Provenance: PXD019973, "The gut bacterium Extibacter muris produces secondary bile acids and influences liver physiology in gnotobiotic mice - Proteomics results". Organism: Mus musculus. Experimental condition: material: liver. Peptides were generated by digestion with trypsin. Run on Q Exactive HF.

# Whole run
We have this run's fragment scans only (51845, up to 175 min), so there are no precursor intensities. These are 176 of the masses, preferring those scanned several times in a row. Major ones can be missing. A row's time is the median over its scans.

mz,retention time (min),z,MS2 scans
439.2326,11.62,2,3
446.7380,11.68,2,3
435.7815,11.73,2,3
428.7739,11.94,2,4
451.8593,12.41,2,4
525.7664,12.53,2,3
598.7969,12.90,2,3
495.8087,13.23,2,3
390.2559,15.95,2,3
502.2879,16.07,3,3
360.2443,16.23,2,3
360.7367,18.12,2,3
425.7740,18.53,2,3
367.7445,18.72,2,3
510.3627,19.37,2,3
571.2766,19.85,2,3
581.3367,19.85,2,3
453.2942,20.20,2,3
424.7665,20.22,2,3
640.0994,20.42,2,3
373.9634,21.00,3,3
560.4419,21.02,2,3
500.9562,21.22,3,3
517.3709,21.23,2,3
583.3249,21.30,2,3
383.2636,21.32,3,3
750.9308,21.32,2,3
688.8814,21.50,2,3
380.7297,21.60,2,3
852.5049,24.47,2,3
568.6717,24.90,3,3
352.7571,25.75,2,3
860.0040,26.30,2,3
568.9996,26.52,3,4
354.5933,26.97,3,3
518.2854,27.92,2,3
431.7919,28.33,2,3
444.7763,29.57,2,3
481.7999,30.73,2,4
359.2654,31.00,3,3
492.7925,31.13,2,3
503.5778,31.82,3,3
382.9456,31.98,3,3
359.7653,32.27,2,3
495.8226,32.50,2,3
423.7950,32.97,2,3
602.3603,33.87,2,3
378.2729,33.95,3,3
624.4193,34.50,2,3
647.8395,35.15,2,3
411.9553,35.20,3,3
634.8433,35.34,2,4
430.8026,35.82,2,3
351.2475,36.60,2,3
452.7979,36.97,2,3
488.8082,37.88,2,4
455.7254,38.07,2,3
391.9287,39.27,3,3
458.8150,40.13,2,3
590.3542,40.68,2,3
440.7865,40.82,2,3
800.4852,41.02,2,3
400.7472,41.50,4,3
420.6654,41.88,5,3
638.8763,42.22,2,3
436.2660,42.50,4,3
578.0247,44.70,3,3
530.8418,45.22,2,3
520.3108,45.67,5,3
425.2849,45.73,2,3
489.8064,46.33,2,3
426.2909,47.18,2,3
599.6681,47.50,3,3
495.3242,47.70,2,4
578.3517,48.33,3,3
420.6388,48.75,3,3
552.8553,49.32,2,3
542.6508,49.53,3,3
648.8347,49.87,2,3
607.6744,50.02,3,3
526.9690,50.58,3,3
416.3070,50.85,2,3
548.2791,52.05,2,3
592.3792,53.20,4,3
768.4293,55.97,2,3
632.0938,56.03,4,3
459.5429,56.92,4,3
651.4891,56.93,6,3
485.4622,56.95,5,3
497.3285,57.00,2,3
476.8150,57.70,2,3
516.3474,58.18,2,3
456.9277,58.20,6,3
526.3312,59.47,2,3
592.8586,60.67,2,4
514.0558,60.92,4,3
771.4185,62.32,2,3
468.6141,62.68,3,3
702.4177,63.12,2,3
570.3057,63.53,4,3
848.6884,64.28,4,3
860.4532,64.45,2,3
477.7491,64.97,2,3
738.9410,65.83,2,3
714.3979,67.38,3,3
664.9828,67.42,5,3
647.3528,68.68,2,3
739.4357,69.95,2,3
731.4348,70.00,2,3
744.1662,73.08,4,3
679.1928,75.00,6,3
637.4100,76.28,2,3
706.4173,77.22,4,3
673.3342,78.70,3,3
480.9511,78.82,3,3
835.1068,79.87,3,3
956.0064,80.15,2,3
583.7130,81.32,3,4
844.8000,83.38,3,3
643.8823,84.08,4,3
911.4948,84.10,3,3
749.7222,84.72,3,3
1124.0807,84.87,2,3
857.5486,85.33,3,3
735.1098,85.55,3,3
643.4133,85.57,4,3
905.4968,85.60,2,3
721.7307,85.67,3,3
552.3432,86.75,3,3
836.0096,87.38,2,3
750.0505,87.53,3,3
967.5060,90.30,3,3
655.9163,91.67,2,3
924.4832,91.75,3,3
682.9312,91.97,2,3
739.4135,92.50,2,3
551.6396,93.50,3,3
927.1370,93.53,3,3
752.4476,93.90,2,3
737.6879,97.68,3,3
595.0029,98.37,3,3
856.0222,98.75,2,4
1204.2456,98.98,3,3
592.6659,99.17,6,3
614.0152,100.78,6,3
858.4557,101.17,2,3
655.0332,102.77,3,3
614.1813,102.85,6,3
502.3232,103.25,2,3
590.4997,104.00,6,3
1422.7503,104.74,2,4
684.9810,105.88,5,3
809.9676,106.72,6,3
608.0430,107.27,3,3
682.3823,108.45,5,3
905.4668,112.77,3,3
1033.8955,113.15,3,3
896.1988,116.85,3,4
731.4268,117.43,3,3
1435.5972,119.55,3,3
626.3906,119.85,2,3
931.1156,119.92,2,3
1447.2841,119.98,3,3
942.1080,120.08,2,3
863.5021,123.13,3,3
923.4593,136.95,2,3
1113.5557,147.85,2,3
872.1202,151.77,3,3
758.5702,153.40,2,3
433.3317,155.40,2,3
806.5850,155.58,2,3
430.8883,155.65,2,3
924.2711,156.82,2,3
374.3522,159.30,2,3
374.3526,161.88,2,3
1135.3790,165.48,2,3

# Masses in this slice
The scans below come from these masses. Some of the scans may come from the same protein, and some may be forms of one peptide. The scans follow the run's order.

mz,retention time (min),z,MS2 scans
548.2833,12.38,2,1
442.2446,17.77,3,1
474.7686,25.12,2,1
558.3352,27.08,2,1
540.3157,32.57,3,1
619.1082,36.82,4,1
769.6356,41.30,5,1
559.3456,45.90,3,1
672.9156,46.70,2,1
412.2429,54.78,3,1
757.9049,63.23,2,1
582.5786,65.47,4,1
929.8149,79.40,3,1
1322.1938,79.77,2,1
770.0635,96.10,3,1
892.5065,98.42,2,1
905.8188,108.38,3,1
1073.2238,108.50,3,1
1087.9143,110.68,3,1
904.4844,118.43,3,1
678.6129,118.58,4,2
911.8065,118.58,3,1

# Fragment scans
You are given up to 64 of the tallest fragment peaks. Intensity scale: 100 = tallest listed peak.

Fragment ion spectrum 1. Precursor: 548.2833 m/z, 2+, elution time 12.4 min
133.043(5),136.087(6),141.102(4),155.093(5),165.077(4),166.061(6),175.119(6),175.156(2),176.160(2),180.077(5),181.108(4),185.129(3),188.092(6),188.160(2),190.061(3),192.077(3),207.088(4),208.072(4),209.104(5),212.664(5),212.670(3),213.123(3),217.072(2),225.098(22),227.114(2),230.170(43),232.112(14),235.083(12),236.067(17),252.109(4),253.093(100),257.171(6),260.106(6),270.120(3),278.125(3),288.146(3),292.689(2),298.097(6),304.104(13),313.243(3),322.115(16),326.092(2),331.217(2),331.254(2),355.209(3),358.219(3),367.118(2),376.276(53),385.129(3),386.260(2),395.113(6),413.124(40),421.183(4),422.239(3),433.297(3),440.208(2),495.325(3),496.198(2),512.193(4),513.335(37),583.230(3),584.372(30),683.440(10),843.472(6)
Rank 1: DHC[+57.0215]VAHK[+229.1629] - 98%
From: Cytochrome b-c1 complex subunit 6, mitochondrial (Uqcrh, P99028)
Peak labels: 376.276 [y_1+]; 513.335 [y_2+]; 584.372 [y_3+]; 683.440 [y_4+]; 843.472 [y_5+]; 422.239 [y_5++]; 253.093 [b_2+]; 413.124 [b_3+]; 512.193 [b_4+]; 583.230 [b_5+]; 495.325 [y_2-H2O+]; 235.083 [b_2-H2O+]; 395.113 [b_3-H2O+]; 225.098 [a_2+]; 385.129 [a_3+]; 181.108 [int. AH-CO]; 209.104 [int. AH]; 232.112 [int. C[+57.0215]V-CO]; 260.106 [int. C[+57.0215]V]; 298.097 [int. HC[+57.0215]]; 133.043 [imm C(cam)]; 230.170 [whole tag]

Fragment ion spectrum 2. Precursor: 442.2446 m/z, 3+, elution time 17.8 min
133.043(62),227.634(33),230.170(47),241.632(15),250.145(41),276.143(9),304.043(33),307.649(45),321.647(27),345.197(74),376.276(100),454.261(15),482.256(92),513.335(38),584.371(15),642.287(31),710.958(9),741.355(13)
Compared with scan 1, the neutral mass is about 229.16 Da heavier. Shared peaks include scan 1's y_1+, y_2+ and y_3+. Shifted by that mass: that scan's b_2+ to 482.256, b_3+ to 642.287, b_4+ to 741.355.
Rank 1: [+229.1629]-DHC[+57.0215]VAHK[+229.1629] - 99%
From: Cytochrome b-c1 complex subunit 6, mitochondrial (Uqcrh, P99028)
Peak labels: 376.276 [y_1+]; 513.335 [y_2+]; 584.371 [y_3+]; 345.197 [b_1+]; 482.256 [b_2+]; 241.632 [b_2++]; 642.287 [b_3+]; 321.647 [b_3++]; 741.355 [b_4+]; 454.261 [a_2+]; 133.043 [imm C(cam)]; 230.170 [whole tag]

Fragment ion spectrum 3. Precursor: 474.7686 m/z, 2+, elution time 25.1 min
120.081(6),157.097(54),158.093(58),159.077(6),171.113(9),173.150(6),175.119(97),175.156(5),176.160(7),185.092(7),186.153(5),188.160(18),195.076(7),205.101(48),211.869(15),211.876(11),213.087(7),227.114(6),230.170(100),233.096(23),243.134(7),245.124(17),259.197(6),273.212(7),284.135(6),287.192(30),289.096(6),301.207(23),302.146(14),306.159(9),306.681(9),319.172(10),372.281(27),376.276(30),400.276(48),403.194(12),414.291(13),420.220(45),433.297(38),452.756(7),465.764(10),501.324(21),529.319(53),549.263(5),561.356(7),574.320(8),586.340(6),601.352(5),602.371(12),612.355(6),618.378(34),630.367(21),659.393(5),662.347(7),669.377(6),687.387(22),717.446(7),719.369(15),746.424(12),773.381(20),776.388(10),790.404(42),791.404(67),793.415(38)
Rank 1: [+229.1629]-GLETGSR - 99%
From: 4-hydroxyphenylpyruvate dioxygenase (Hpd, P49429)
Peak labels: 175.119 [y_1+]; 319.172 [y_3+]; 420.220 [y_4+]; 549.263 [y_5+]; 662.347 [y_6+]; 287.192 [b_1+]; 400.276 [b_2+]; 529.319 [b_3+]; 630.367 [b_4+]; 687.387 [b_5+]; 158.093 [y_1-NH3+]; 245.124 [y_2-NH3+]; 302.146 [y_3-NH3+]; 403.194 [y_4-NH3+]; 612.355 [b_4-H2O+]; 669.377 [b_5-H2O+]; 259.197 [a_1+]; 372.281 [a_2+]; 501.324 [a_3+]; 602.371 [a_4+]; 659.393 [a_5+]; 465.764 [prec-H2O++]; 230.170 [whole tag]

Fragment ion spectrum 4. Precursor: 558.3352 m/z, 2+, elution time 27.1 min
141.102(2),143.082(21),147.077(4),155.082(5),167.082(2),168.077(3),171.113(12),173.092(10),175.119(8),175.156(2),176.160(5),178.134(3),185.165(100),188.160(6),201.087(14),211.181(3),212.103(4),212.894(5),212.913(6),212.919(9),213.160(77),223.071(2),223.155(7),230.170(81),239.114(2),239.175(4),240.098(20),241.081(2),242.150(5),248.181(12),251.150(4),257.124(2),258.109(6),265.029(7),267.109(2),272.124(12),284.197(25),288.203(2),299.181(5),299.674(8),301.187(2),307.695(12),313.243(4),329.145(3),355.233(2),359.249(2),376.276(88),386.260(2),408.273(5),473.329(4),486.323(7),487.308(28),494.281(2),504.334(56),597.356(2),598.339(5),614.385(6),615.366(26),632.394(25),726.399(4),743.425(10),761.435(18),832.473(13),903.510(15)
Rank 1: LVAAEQQK[+229.1629] - 99%
From: Mitochondrial import inner membrane translocase subunit Tim8 B (Timm8b, P62077)
Peak labels: 376.276 [y_1+]; 504.334 [y_2+]; 632.394 [y_3+]; 761.435 [y_4+]; 832.473 [y_5+]; 903.510 [y_6+]; 213.160 [b_2+]; 284.197 [b_3+]; 355.233 [b_4+]; 359.249 [y_1-NH3+]; 486.323 [y_2-H2O+]; 487.308 [y_2-NH3+]; 614.385 [y_3-H2O+]; 615.366 [y_3-NH3+]; 743.425 [y_4-H2O+]; 185.165 [a_2+]; 143.082 [int. AA]; 171.113 [int. VA]; 173.092 [int. AE-CO]; 201.087 [int. AE]; 240.098 [int. EQ-H2O]; 242.150 [int. VAA]; 257.124 [int. QQ]; 258.109 [int. EQ]; 272.124 [int. AAE]; 329.145 [int. AEQ]; 230.170 [whole tag]

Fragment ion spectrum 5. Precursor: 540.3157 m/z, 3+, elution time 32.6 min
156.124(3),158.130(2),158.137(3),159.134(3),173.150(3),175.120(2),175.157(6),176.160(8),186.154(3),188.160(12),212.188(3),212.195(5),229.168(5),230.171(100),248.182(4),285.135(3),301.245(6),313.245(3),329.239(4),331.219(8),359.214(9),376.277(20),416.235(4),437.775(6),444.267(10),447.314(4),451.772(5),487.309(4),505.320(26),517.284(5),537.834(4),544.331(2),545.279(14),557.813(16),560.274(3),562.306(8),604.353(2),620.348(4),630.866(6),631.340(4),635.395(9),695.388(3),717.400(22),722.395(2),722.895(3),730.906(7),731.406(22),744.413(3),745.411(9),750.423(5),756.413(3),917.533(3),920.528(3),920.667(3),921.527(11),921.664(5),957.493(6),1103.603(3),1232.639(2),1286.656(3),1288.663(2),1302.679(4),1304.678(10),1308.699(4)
Rank 1: [+229.1629]-EGEK[+229.1629]PDEK[+229.1629] - 99%
From: Hypoxia up-regulated protein 1 (Hyou1, Q9JKR6)
Peak labels: 376.277 [y_1+]; 505.320 [y_2+]; 620.348 [y_3+]; 717.400 [y_4+]; 537.834 [y_5++]; 630.866 [y_7++]; 359.214 [b_1+]; 416.235 [b_2+]; 545.279 [b_3+]; 451.772 [b_4++]; 557.813 [b_6++]; 487.309 [y_2-H2O+]; 331.219 [a_1+]; 517.284 [a_3+]; 544.331 [int. GEK[+229.1629]]; 230.171 [whole tag]

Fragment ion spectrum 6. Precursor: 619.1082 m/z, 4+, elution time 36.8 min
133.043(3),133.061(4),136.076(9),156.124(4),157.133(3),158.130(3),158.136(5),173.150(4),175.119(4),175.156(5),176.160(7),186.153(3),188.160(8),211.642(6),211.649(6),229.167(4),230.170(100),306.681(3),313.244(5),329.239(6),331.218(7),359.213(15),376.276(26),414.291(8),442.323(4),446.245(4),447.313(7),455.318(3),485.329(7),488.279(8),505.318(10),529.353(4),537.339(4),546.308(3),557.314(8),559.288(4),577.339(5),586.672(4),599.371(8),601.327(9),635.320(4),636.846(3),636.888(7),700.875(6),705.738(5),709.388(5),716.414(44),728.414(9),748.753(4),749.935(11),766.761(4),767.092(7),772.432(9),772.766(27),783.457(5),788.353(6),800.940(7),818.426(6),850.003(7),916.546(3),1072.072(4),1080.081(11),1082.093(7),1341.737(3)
Rank 1: [+229.1629]-ESGDK[+229.1629]PEAQK[+229.1629]PNEK[+229.1629] - 99%
From: Hypoxia up-regulated protein 1 (Hyou1, Q9JKR6)
Peak labels: 376.276 [y_1+]; 505.318 [y_2+]; 716.414 [y_4+]; 537.339 [y_5++]; 636.888 [y_7++]; 749.935 [y_9++]; 705.738 [y_13+++]; 359.213 [b_1+]; 446.245 [b_2+]; 488.279 [b_5++]; 601.327 [b_7++]; 636.846 [b_8++]; 700.875 [b_9++]; 586.672 [b_10+++]; 331.218 [a_1+]; 783.457 [int. PEAQK[+229.1629]]; 230.170 [whole tag]

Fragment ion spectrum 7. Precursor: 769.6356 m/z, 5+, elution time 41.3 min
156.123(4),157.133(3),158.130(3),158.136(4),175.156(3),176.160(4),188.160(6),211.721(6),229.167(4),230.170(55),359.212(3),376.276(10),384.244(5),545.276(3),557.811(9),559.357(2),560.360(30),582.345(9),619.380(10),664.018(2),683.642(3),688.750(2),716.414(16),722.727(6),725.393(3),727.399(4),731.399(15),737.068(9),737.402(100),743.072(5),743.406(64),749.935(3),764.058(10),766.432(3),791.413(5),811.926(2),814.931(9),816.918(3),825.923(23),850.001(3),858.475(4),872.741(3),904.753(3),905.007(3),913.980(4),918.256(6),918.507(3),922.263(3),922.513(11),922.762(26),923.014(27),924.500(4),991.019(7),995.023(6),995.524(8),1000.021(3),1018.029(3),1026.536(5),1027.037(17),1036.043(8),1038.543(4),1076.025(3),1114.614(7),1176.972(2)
Compared with scan 6, this peptide measures about 1370.74 Da heavier. The peaks in common include scan 6's b_1+, y_1+, y_4+ and y_9++.
Rank 1: [+229.1629]-EGEK[+229.1629]PDEK[+229.1629]ESGDK[+229.1629]PEAQK[+229.1629]PNEK[+229.1629] - 90%
From: Hypoxia up-regulated protein 1 (Hyou1, Q9JKR6)
Peak labels: 376.276 [y_1+]; 716.414 [y_4+]; 749.935 [y_9++]; 619.380 [y_10+++]; 359.212 [b_1+]; 545.276 [b_3+]; 1114.614 [b_6+]; 557.811 [b_6++]; 995.023 [b_12++]; 924.500 [b_17+++]; 230.170 [whole tag]; 995.524 [b_12++ isotope]

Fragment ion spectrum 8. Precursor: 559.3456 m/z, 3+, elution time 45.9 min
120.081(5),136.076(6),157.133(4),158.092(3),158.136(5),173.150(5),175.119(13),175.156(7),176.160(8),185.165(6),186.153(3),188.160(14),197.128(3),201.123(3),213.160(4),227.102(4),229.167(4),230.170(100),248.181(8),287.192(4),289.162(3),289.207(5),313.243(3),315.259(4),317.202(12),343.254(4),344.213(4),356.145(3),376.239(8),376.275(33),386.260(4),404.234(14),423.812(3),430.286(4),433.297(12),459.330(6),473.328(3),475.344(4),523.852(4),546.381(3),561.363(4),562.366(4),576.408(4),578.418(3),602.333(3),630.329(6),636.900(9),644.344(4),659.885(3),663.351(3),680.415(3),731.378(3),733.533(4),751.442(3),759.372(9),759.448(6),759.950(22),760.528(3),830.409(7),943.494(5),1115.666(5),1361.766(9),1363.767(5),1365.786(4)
Rank 1: [+229.1629]-SSPEEALK[+229.1629]K[+229.1629] - 99%
From: Anamorsin (Ciapin1, Q8WTY4)
Peak labels: 376.275 [y_1+]; 733.533 [y_2+]; 423.812 [y_3++]; 459.330 [y_4++]; 523.852 [y_5++]; 636.900 [y_7++]; 680.415 [y_8++]; 317.202 [b_1+]; 404.234 [b_2+]; 630.329 [b_4+]; 759.372 [b_5+]; 830.409 [b_6+]; 943.494 [b_7+]; 289.207 [a_1+]; 376.239 [a_2+]; 602.333 [a_4+]; 731.378 [a_5+]; 356.145 [int. PEE]; 230.170 [whole tag]

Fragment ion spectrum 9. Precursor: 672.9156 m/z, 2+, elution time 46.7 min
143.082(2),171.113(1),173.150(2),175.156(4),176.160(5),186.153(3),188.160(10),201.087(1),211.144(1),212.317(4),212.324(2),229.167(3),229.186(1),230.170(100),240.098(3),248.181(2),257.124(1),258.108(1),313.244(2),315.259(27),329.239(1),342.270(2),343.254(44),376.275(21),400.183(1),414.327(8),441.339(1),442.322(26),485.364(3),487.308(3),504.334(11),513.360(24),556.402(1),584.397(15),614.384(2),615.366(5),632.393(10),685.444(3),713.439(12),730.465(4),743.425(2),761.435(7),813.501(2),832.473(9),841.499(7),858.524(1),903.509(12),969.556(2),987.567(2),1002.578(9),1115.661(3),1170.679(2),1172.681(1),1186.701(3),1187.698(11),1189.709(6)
Against scan 4, the neutral mass is about 229.16 Da heavier. The peaks in common include scan 4's y_1+, y_2+, y_3+, y_4+, y_5+ and y_6+. Shifted by that mass: that scan's b_2+ to 442.322, b_3+ to 513.360, b_4+ to 584.397.
Rank 1: [+229.1629]-LVAAEQQK[+229.1629] - 99%
From: Mitochondrial import inner membrane translocase subunit Tim8 B (Timm8b, P62077)
Peak labels: 376.275 [y_1+]; 504.334 [y_2+]; 632.393 [y_3+]; 761.435 [y_4+]; 832.473 [y_5+]; 903.509 [y_6+]; 1002.578 [y_7+]; 343.254 [b_1+]; 442.322 [b_2+]; 513.360 [b_3+]; 584.397 [b_4+]; 713.439 [b_5+]; 841.499 [b_6+]; 969.556 [b_7+]; 487.308 [y_2-NH3+]; 614.384 [y_3-H2O+]; 615.366 [y_3-NH3+]; 743.425 [y_4-H2O+]; 315.259 [a_1+]; 414.327 [a_2+]; 485.364 [a_3+]; 556.402 [a_4+]; 685.444 [a_5+]; 813.501 [a_6+]; 143.082 [int. AA]; 171.113 [int. VA]; 201.087 [int. AE]; 240.098 [int. EQ-H2O]; 257.124 [int. QQ]; 258.108 [int. EQ]; 400.183 [int. AAEQ]; 230.170 [whole tag]

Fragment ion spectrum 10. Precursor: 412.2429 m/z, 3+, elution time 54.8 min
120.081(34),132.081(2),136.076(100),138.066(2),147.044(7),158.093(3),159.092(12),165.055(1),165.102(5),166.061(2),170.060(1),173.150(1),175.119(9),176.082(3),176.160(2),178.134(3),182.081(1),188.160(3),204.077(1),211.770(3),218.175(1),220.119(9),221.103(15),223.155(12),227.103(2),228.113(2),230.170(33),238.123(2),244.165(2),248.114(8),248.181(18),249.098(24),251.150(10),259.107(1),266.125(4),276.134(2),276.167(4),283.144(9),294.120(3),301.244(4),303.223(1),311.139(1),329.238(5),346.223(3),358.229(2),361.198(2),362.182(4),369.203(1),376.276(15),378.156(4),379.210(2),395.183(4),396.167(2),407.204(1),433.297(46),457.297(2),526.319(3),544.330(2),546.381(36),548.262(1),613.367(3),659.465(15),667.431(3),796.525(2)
Rank 1: YFQHLLGK[+229.1629] - 99%
From: Hypoxia up-regulated protein 1 (Hyou1, Q9JKR6)
Peak labels: 376.276 [y_1+]; 433.297 [y_2+]; 546.381 [y_3+]; 659.465 [y_4+]; 796.525 [y_5+]; 311.139 [b_2+]; 283.144 [a_2+]; 223.155 [int. HL-CO]; 251.150 [int. HL]; 266.125 [int. QH]; 276.134 [int. FQ]; 379.210 [int. QHL]; 120.081 [imm F]; 136.076 [imm Y]; 230.170 [whole tag]

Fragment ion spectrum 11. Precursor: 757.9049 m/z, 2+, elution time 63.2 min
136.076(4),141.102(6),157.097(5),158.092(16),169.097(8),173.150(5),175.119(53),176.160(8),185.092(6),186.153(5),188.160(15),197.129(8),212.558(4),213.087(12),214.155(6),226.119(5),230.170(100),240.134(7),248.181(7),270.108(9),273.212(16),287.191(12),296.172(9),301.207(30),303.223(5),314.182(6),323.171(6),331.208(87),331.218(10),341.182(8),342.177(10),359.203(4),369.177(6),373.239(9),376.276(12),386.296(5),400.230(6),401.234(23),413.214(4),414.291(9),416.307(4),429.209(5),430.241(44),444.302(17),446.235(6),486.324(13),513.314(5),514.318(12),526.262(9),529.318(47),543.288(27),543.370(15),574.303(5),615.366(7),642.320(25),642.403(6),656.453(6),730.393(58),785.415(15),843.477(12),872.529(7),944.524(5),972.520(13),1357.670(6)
Rank 1: [+229.1629]-GNLTDLEPN[+0.9840]GVR - 99%
From: 4-hydroxyphenylpyruvate dioxygenase (Hpd, P49429)
Peak labels: 175.119 [y_1+]; 331.208 [y_3+]; 446.235 [y_4+]; 543.288 [y_5+]; 785.415 [y_7+]; 287.191 [b_1+]; 401.234 [b_2+]; 514.318 [b_3+]; 615.366 [b_4+]; 730.393 [b_5+]; 843.477 [b_6+]; 972.520 [b_7+]; 158.092 [y_1-NH3+]; 314.182 [y_3-NH3+]; 429.209 [y_4-NH3+]; 526.262 [y_5-NH3+]; 373.239 [a_2+]; 486.324 [a_3+]; 944.524 [a_7+]; 157.097 [int. GV]; 185.092 [int. PN[+0.9840]-CO]; 213.087 [int. PN[+0.9840]]; 270.108 [int. PN[+0.9840]G]; 369.177 [int. PN[+0.9840]GV]; 230.170 [whole tag]

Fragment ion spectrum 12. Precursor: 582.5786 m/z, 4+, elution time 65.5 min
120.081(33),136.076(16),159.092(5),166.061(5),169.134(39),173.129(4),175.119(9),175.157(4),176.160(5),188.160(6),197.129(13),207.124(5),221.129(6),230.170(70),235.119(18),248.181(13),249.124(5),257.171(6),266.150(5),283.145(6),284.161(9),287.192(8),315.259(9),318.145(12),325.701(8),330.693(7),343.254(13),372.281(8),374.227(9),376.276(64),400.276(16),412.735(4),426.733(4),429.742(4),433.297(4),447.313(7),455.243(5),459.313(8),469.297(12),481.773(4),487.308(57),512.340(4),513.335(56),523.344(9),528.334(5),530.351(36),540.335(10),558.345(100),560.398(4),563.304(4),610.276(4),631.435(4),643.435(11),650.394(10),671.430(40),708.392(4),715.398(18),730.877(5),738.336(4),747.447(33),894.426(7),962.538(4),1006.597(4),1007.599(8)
Rank 1: [+229.1629]-GLSAIPVSTFYSQPHHK[+229.1629] - 99%
From: Kynurenine--oxoglutarate transaminase 1 (Kyat1, Q8BTY1)
Peak labels: 376.276 [y_1+]; 513.335 [y_2+]; 257.171 [y_2++]; 650.394 [y_3+]; 325.701 [y_3++]; 747.447 [y_4+]; 374.227 [y_4++]; 962.538 [y_6+]; 481.773 [y_6++]; 563.304 [y_7++]; 730.877 [y_10++]; 287.192 [b_1+]; 400.276 [b_2+]; 487.308 [b_3+]; 558.345 [b_4+]; 671.430 [b_5+]; 429.742 [y_5-NH3++]; 469.297 [b_3-H2O+]; 540.335 [b_4-H2O+]; 372.281 [a_2+]; 459.313 [a_3+]; 530.351 [a_4+]; 643.435 [a_5+]; 169.134 [int. PV-CO]; 197.129 [int. PV]; 207.124 [int. PH-CO]; 221.129 [int. TF-CO]; 235.119 [int. PH]; 249.124 [int. TF]; 266.150 [int. PVS-H2O]; 284.161 [int. PVS]; 120.081 [imm F]; 136.076 [imm Y]; 230.170 [whole tag]

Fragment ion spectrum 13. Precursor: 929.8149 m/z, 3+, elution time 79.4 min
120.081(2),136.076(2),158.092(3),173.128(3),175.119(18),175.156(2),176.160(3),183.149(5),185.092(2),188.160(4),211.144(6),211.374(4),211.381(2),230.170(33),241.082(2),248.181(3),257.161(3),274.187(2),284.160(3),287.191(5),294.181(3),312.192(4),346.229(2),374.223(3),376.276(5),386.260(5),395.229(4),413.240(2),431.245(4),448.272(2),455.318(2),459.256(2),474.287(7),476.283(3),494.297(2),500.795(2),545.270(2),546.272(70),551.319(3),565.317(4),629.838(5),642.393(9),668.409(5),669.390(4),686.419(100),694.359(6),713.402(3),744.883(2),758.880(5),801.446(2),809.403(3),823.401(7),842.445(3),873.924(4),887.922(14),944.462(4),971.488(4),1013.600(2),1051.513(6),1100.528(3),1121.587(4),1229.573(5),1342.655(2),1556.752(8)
Rank 1: [+229.1629]-GSGDPK[+229.1629]EEEEEELVDPLTTVR - 99%
From: Cytochrome b-c1 complex subunit 6, mitochondrial (Uqcrh, P99028)
Peak labels: 175.119 [y_1+]; 274.187 [y_2+]; 476.283 [y_4+]; 686.419 [y_6+]; 801.446 [y_7+]; 1013.600 [y_9+]; 1121.587 [y_17++]; 287.191 [b_1+]; 374.223 [b_2+]; 431.245 [b_3+]; 546.272 [b_4+]; 500.795 [b_6++]; 565.317 [b_7++]; 629.838 [b_8++]; 694.359 [b_9++]; 758.880 [b_10++]; 823.401 [b_11++]; 887.922 [b_12++]; 944.462 [b_13++]; 1051.513 [b_15++]; 158.092 [y_1-NH3+]; 257.161 [y_2-NH3+]; 459.256 [y_4-NH3+]; 668.409 [y_6-H2O+]; 669.390 [y_6-NH3+]; 346.229 [a_2+]; 183.149 [int. PL-CO]; 211.144 [int. PL]; 294.181 [int. PLT-H2O]; 312.192 [int. PLT]; 413.240 [int. PLTT]; 455.318 [int. PK[+229.1629]]; 713.402 [int. PK[+229.1629]EE]; 842.445 [int. PK[+229.1629]EEE]; 971.488 [int. PK[+229.1629]EEEE]; 230.170 [whole tag]

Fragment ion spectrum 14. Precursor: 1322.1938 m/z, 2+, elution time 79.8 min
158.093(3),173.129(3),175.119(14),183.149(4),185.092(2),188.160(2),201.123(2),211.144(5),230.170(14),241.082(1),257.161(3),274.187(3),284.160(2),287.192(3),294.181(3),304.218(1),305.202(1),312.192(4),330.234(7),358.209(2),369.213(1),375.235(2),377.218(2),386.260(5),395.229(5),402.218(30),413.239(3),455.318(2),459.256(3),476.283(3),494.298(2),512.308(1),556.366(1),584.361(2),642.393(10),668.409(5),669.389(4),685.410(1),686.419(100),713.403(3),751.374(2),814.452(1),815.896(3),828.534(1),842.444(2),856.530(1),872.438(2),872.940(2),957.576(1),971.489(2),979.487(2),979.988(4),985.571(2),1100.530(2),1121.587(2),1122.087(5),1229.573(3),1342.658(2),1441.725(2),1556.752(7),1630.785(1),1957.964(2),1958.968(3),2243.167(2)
Relative to scan 13, the neutral mass is about 144.05 Da lighter. The peaks in common include scan 13's b_1+, y_1+, y_2+, y_4+, y_6+ and y_17++. Shifted by that mass, divided by the ion's charge: scan 13's b_4+ to 402.218 (b_2+ here), b_11++ to 751.374 (b_9++ here), b_12++ to 815.896 (b_10++ here), b_13++ to 872.438 (b_11++ here), b_15++ to 979.487 (b_13++ here).
Rank 1: [+229.1629]-GDPK[+229.1629]EEEEEELVDPLTTVR - 99%
From: Cytochrome b-c1 complex subunit 6, mitochondrial (Uqcrh, P99028)
Peak labels: 175.119 [y_1+]; 274.187 [y_2+]; 375.235 [y_3+]; 476.283 [y_4+]; 686.419 [y_6+]; 1121.587 [y_17++]; 287.192 [b_1+]; 402.218 [b_2+]; 856.530 [b_4+]; 985.571 [b_5+]; 751.374 [b_9++]; 1630.785 [b_10+]; 815.896 [b_10++]; 872.438 [b_11++]; 1957.964 [b_13+]; 979.487 [b_13++]; 158.093 [y_1-NH3+]; 257.161 [y_2-NH3+]; 358.209 [y_3-NH3+]; 459.256 [y_4-NH3+]; 668.409 [y_6-H2O+]; 669.389 [y_6-NH3+]; 828.534 [a_4+]; 957.576 [a_5+]; 173.129 [int. TV-CO]; 183.149 [int. PL-CO]; 201.123 [int. TV]; 211.144 [int. PL]; 294.181 [int. PLT-H2O]; 312.192 [int. PLT]; 413.239 [int. PLTT]; 455.318 [int. PK[+229.1629]]; 512.308 [int. PLTTV]; 584.361 [int. PK[+229.1629]E]; 713.403 [int. PK[+229.1629]EE]; 842.444 [int. PK[+229.1629]EEE]; 971.489 [int. PK[+229.1629]EEEE]; 230.170 [whole tag]; 872.940 [b_11++ isotope]; 979.988 [b_13++ isotope]; 1958.968 [b_13+ isotope]

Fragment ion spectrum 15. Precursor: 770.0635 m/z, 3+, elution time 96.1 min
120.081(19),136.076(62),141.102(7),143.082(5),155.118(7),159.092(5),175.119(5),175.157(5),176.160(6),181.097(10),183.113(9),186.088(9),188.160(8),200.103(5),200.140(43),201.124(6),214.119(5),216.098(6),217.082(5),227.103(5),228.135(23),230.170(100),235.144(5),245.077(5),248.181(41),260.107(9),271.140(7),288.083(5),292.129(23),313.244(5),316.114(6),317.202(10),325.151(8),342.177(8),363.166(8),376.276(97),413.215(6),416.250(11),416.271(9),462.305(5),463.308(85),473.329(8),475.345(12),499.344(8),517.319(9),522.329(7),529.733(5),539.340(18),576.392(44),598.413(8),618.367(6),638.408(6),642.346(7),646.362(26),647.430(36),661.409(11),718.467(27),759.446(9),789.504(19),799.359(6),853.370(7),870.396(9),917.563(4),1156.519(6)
Rank 1: NINADEAAAMGAVYQAAALSK[+229.1629] - 99%
From: Hypoxia up-regulated protein 1 (Hyou1, Q9JKR6)
Peak labels: 376.276 [y_1+]; 463.308 [y_2+]; 576.392 [y_3+]; 647.430 [y_4+]; 718.467 [y_5+]; 789.504 [y_6+]; 917.563 [y_7+]; 228.135 [b_2+]; 342.177 [b_3+]; 413.215 [b_4+]; 799.359 [b_8+]; 870.396 [b_9+]; 325.151 [b_3-NH3+]; 853.370 [b_9-NH3+]; 200.140 [a_2+]; 143.082 [int. AA]; 183.113 [int. LS-H2O]; 186.088 [int. NA]; 200.103 [int. QA]; 201.124 [int. LS]; 214.119 [int. AAA]; 217.082 [int. DE-CO]; 245.077 [int. DE]; 260.107 [int. AMG]; 271.140 [int. QAA]; 292.129 [int. YQ]; 316.114 [int. ADE]; 363.166 [int. YQA]; 136.076 [imm Y]; 230.170 [whole tag]

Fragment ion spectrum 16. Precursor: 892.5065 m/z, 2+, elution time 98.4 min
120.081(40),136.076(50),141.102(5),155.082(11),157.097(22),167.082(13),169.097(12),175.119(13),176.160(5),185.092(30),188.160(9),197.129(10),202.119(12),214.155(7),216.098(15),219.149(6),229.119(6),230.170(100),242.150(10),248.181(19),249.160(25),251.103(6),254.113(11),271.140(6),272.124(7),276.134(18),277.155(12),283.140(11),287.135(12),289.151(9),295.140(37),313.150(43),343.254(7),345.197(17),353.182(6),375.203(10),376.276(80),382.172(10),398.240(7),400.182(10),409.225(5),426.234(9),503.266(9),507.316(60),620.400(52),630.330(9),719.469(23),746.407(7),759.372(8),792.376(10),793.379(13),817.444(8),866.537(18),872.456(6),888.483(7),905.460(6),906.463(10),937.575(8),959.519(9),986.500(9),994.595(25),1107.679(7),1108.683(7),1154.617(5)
Rank 1: no peptide assigned

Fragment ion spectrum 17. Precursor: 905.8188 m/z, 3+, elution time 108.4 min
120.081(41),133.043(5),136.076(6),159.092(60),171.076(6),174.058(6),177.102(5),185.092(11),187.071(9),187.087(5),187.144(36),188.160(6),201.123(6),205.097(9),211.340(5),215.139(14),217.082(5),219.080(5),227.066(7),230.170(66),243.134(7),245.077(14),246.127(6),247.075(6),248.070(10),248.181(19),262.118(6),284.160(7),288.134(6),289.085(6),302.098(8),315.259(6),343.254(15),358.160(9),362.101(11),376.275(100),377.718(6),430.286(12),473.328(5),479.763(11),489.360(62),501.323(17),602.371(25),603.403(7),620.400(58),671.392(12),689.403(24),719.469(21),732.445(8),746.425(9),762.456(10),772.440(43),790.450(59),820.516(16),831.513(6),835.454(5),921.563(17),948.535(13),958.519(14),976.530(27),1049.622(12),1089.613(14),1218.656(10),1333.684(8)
Rank 1: [+229.1629]-LSATSTWLEDEGFGATTVMLK[+229.1629] - 99%
From: Hypoxia up-regulated protein 1 (Hyou1, Q9JKR6)
Peak labels: 376.275 [y_1+]; 489.360 [y_2+]; 620.400 [y_3+]; 719.469 [y_4+]; 820.516 [y_5+]; 921.563 [y_6+]; 1049.622 [y_8+]; 343.254 [b_1+]; 430.286 [b_2+]; 501.323 [b_3+]; 602.371 [b_4+]; 689.403 [b_5+]; 790.450 [b_6+]; 976.530 [b_7+]; 1089.613 [b_8+]; 1218.656 [b_9+]; 1333.684 [b_10+]; 671.392 [b_5-H2O+]; 772.440 [b_6-H2O+]; 958.519 [b_7-H2O+]; 315.259 [a_1+]; 473.328 [a_3+]; 762.456 [a_6+]; 948.535 [a_7+]; 177.102 [int. GF-CO]; 187.071 [int. EG]; 201.123 [int. TV]; 205.097 [int. GF]; 215.139 [int. LE-CO]; 217.082 [int. ED-CO]; 227.066 [int. ED-H2O]; 243.134 [int. LE]; 245.077 [int. ED]; 262.118 [int. GFG]; 288.134 [int. TW]; 302.098 [int. DEG]; 358.160 [int. LED]; 120.081 [imm F]; 159.092 [imm W]; 230.170 [whole tag]

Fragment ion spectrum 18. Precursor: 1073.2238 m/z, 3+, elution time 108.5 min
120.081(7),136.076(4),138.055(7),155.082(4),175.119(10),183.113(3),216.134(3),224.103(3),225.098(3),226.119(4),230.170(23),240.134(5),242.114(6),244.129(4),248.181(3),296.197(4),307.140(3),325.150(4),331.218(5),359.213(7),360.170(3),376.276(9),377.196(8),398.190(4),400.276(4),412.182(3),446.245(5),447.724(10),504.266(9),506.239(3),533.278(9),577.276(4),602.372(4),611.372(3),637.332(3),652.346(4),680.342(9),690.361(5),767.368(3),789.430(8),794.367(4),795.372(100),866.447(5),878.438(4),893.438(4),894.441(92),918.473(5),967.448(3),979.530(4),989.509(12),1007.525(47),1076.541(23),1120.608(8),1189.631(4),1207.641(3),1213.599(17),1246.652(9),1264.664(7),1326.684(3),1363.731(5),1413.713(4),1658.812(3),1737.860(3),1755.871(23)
Rank 1: [+229.1629]-ESSFDVILSGVVPGSTSLHSAEVLAEMAR - 99%
From: Anamorsin (Ciapin1, Q8WTY4)
Peak labels: 175.119 [y_1+]; 377.196 [y_3+]; 506.239 [y_4+]; 577.276 [y_5+]; 690.361 [y_6+]; 789.430 [y_7+]; 918.473 [y_8+]; 989.509 [y_9+]; 1076.541 [y_10+]; 1213.599 [y_11+]; 1326.684 [y_12+]; 1413.713 [y_13+]; 1658.812 [y_16+]; 1755.871 [y_17+]; 878.438 [y_17++]; 359.213 [b_1+]; 446.245 [b_2+]; 533.278 [b_3+]; 680.342 [b_4+]; 795.372 [b_5+]; 894.441 [b_6+]; 1007.525 [b_7+]; 1120.608 [b_8+]; 1207.641 [b_9+]; 1264.664 [b_10+]; 1363.731 [b_11+]; 360.170 [y_3-NH3+]; 1737.860 [y_17-H2O+]; 1189.631 [b_9-H2O+]; 1246.652 [b_10-H2O+]; 331.218 [a_1+]; 652.346 [a_4+]; 866.447 [a_6+]; 979.530 [a_7+]; 155.082 [int. PG]; 224.103 [int. PGS-H2O]; 225.098 [int. HS]; 226.119 [int. SGV-H2O]; 242.114 [int. PGS]; 244.129 [int. SGV]; 296.197 [int. VVP]; 120.081 [imm F]; 230.170 [whole tag]

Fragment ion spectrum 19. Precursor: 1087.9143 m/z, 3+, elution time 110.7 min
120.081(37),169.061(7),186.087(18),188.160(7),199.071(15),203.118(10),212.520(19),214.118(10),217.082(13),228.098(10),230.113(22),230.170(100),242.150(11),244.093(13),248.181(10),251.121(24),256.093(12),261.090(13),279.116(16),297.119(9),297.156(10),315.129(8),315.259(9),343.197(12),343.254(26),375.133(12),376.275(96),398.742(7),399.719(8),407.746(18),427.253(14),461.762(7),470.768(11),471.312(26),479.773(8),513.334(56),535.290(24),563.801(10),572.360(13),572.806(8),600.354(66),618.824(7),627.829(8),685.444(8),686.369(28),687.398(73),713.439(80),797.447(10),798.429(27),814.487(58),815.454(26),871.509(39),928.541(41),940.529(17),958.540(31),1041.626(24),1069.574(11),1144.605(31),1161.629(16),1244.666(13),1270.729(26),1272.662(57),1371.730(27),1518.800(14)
Rank 1: [+229.1629]-LQELTGSEGQVFMENVTQLLQSSHK[+229.1629] - 99%
From: Anamorsin (Ciapin1, Q8WTY4)
Peak labels: 376.275 [y_1+]; 513.334 [y_2+]; 687.398 [y_4+]; 815.454 [y_5+]; 928.541 [y_6+]; 1041.626 [y_7+]; 1270.729 [y_9+]; 343.254 [b_1+]; 471.312 [b_2+]; 600.354 [b_3+]; 713.439 [b_4+]; 814.487 [b_5+]; 871.509 [b_6+]; 958.540 [b_7+]; 1144.605 [b_9+]; 1272.662 [b_10+]; 1371.730 [b_11+]; 1518.800 [b_12+]; 798.429 [y_5-NH3+]; 399.719 [y_5-NH3++]; 940.529 [b_7-H2O+]; 1069.574 [b_8-H2O+]; 315.259 [a_1+]; 572.360 [a_3+]; 685.444 [a_4+]; 1244.666 [a_10+]; 186.087 [int. GQ]; 199.071 [int. SE-H2O]; 214.118 [int. NV]; 217.082 [int. SE]; 230.113 [int. TQ]; 242.150 [int. QL]; 244.093 [int. EN]; 251.121 [int. FM-CO]; 261.090 [int. ME]; 279.116 [int. FM]; 297.119 [int. EGQ-H2O]; 315.129 [int. EGQ]; 343.197 [int. TQL]; 375.133 [int. MEN]; 120.081 [imm F]; 230.170 [whole tag]

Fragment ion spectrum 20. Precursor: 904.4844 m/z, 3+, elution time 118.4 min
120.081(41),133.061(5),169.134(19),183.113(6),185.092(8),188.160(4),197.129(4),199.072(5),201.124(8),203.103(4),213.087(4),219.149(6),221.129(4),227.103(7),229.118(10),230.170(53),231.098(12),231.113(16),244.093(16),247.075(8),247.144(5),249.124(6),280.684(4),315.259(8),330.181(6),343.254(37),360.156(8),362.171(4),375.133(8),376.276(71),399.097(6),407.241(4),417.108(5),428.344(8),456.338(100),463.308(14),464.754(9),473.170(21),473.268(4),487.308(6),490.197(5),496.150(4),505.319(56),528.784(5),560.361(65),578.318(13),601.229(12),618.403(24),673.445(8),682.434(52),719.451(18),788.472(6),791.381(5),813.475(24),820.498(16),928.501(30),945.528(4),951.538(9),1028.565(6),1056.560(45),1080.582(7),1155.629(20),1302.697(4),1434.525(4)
Rank 1: [+229.1629]-LIPEMDQVFTEVEMTTLEK[+229.1629] - 99%
From: Hypoxia up-regulated protein 1 (Hyou1, Q9JKR6)
Peak labels: 376.276 [y_1+]; 505.319 [y_2+]; 618.403 [y_3+]; 719.451 [y_4+]; 820.498 [y_5+]; 951.538 [y_6+]; 1080.582 [y_7+]; 343.254 [b_1+]; 456.338 [b_2+]; 682.434 [b_4+]; 813.475 [b_5+]; 928.501 [b_6+]; 1056.560 [b_7+]; 1155.629 [b_8+]; 1302.697 [b_9+]; 487.308 [y_2-H2O+]; 315.259 [a_1+]; 428.344 [a_2+]; 1028.565 [a_7+]; 185.092 [int. TT-H2O]; 201.124 [int. EV-CO]; 203.103 [int. TT]; 213.087 [int. TE-H2O]; 219.149 [int. VF-CO]; 221.129 [int. FT-CO]; 227.103 [int. PE]; 229.118 [int. EV]; 231.098 [int. TE]; 231.113 [int. FT-H2O]; 244.093 [int. DQ]; 247.075 [int. MD]; 247.144 [int. VF]; 249.124 [int. FT]; 375.133 [int. MDQ]; 473.170 [int. PEMD]; 601.229 [int. PEMDQ]; 120.081 [imm F]; 230.170 [whole tag]

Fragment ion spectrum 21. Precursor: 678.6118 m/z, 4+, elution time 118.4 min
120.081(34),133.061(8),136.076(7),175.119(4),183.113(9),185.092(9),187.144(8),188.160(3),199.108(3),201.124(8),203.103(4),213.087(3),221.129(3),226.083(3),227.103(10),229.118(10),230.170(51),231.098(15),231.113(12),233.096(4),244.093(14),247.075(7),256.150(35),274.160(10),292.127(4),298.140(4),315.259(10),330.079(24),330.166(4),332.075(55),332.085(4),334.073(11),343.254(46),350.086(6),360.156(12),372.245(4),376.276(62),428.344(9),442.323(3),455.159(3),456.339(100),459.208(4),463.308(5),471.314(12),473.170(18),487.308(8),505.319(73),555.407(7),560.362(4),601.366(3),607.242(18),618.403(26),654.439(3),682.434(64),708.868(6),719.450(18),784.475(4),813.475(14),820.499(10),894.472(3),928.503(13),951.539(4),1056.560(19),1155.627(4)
Same neutral mass as scan 20, at another charge and at about the same time. Shared peaks include scan 20's b_7+, b_8+, y_1+, y_2+, y_3+, y_4+, y_5+ and y_6+.
Rank 1: [+229.1629]-LIPEMDQVFTEVEMTTLEK[+229.1629] - 99%
From: Hypoxia up-regulated protein 1 (Hyou1, Q9JKR6)
Peak labels: 376.276 [y_1+]; 505.319 [y_2+]; 618.403 [y_3+]; 719.450 [y_4+]; 820.499 [y_5+]; 951.539 [y_6+]; 343.254 [b_1+]; 456.339 [b_2+]; 682.434 [b_4+]; 813.475 [b_5+]; 928.503 [b_6+]; 1056.560 [b_7+]; 1155.627 [b_8+]; 487.308 [y_2-H2O+]; 315.259 [a_1+]; 428.344 [a_2+]; 654.439 [a_4+]; 185.092 [int. TT-H2O]; 199.108 [int. PE-CO]; 201.124 [int. EV-CO]; 203.103 [int. TT]; 213.087 [int. TE-H2O]; 227.103 [int. PE]; 229.118 [int. EV]; 231.098 [int. TE]; 233.096 [int. MT]; 244.093 [int. DQ]; 247.075 [int. MD]; 330.166 [int. TEV]; 360.156 [int. VEM]; 459.208 [int. TEVE]; 473.170 [int. PEMD]; 120.081 [imm F]; 230.170 [whole tag]

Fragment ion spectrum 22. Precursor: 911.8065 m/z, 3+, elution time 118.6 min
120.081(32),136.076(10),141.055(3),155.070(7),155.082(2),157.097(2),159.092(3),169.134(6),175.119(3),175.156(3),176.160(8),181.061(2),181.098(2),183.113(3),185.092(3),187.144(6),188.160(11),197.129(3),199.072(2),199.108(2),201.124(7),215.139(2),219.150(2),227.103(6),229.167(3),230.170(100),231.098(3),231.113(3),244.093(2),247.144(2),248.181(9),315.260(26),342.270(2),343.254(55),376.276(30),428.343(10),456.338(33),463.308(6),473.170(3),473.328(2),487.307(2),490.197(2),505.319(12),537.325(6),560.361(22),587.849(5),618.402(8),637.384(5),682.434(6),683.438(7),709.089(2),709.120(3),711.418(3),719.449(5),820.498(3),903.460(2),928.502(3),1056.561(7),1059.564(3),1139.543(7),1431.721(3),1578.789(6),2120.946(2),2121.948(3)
Compared with scan 20, the neutral mass is about 21.97 Da heavier. Shared peaks include that scan's b_4+, b_6+, b_7+, y_1+, y_2+, y_3+, y_4+ and y_5+.
Rank 1: [+229.1629]-LIPEMDQVFTEVEMTTLEK[+229.1629] + a sodium ion in place of a proton (+21.982 Da) (site open) - 90%
From: Hypoxia up-regulated protein 1 (Hyou1, Q9JKR6)
Peak labels: 376.276 [y_1+]; 505.319 [y_2+]; 618.402 [y_3+]; 719.449 [y_4+]; 820.498 [y_5+]; 1431.721 [y_10+]; 1578.789 [y_11+]; 903.460 [y_13++]; 1139.543 [y_17++]; 343.254 [b_1+]; 456.338 [b_2+]; 682.434 [b_4+]; 928.502 [b_6+]; 1056.561 [b_7+]; 487.307 [y_2-H2O+]; 315.260 [a_1+]; 428.343 [a_2+]; 187.144 [int. TL-CO]; 197.129 [int. TL-H2O]; 199.108 [int. PE-CO]; 215.139 [int. TL]; 219.150 [int. VF-CO]; 227.103 [int. PE]; 244.093 [int. DQ]; 247.144 [int. VF]; 473.170 [int. PEMD]; 120.081 [imm F]; 230.170 [whole tag]

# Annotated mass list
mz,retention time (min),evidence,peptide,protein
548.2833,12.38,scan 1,DHC[+57.0215]VAHK[+229.1629],Uqcrh
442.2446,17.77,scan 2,[+229.1629]-DHC[+57.0215]VAHK[+229.1629],Uqcrh
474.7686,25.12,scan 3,[+229.1629]-GLETGSR,Hpd
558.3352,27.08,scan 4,LVAAEQQK[+229.1629],Timm8b
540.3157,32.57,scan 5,[+229.1629]-EGEK[+229.1629]PDEK[+229.1629],Hyou1
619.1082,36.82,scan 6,[+229.1629]-ESGDK[+229.1629]PEAQK[+229.1629]PNEK[+229.1629],Hyou1
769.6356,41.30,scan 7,[+229.1629]-EGEK[+229.1629]PDEK[+229.1629]ESGDK[+229.1629]PEAQK[+229.1629]PNEK[+229.1629],Hyou1
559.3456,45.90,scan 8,[+229.1629]-SSPEEALK[+229.1629]K[+229.1629],Ciapin1
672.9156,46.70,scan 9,[+229.1629]-LVAAEQQK[+229.1629],Timm8b
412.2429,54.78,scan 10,YFQHLLGK[+229.1629],Hyou1
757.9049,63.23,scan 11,[+229.1629]-GNLTDLEPN[+0.9840]GVR,Hpd
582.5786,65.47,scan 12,[+229.1629]-GLSAIPVSTFYSQPHHK[+229.1629],Kyat1
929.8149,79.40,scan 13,[+229.1629]-GSGDPK[+229.1629]EEEEEELVDPLTTVR,Uqcrh
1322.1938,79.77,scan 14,[+229.1629]-GDPK[+229.1629]EEEEEELVDPLTTVR,Uqcrh
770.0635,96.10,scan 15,NINADEAAAMGAVYQAAALSK[+229.1629],Hyou1
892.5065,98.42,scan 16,unlabelled,-
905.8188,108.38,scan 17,[+229.1629]-LSATSTWLEDEGFGATTVMLK[+229.1629],Hyou1
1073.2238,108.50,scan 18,[+229.1629]-ESSFDVILSGVVPGSTSLHSAEVLAEMAR,Ciapin1
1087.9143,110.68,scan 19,[+229.1629]-LQELTGSEGQVFMENVTQLLQSSHK[+229.1629],Ciapin1
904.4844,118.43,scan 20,[+229.1629]-LIPEMDQVFTEVEMTTLEK[+229.1629],Hyou1
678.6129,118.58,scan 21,[+229.1629]-LIPEMDQVFTEVEMTTLEK[+229.1629],Hyou1
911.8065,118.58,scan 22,"[+229.1629]-LIPEMDQVFTEVEMTTLEK[+229.1629] plus a sodium ion in place of a proton (+21.982 Da), site not determined",Hyou1

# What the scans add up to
- Scans 1, 2, 13 and 14: 3 peptides of Cytochrome b-c1 complex subunit 6, mitochondrial (Uqcrh, P99028). These scans cover residues 12-32 and 77-83 of its 89 residues.
- Scans 3 and 11: 2 peptides of 4-hydroxyphenylpyruvate dioxygenase (Hpd, P49429). These scans cover residues 49-55 and 379-390 of its 393 residues.
- Scans 5, 6, 7, 10, 15, 17, 20, 21 and 22: 7 peptides of Hypoxia up-regulated protein 1 (Hyou1, Q9JKR6). These scans cover residues 99-106, 408-428, 648-669, 775-795 and 841-859 of its 999 residues.
- Scans 8, 18 and 19: 3 peptides of Anamorsin (Ciapin1, Q8WTY4). These scans cover residues 19-27 and 32-85 of its 309 residues.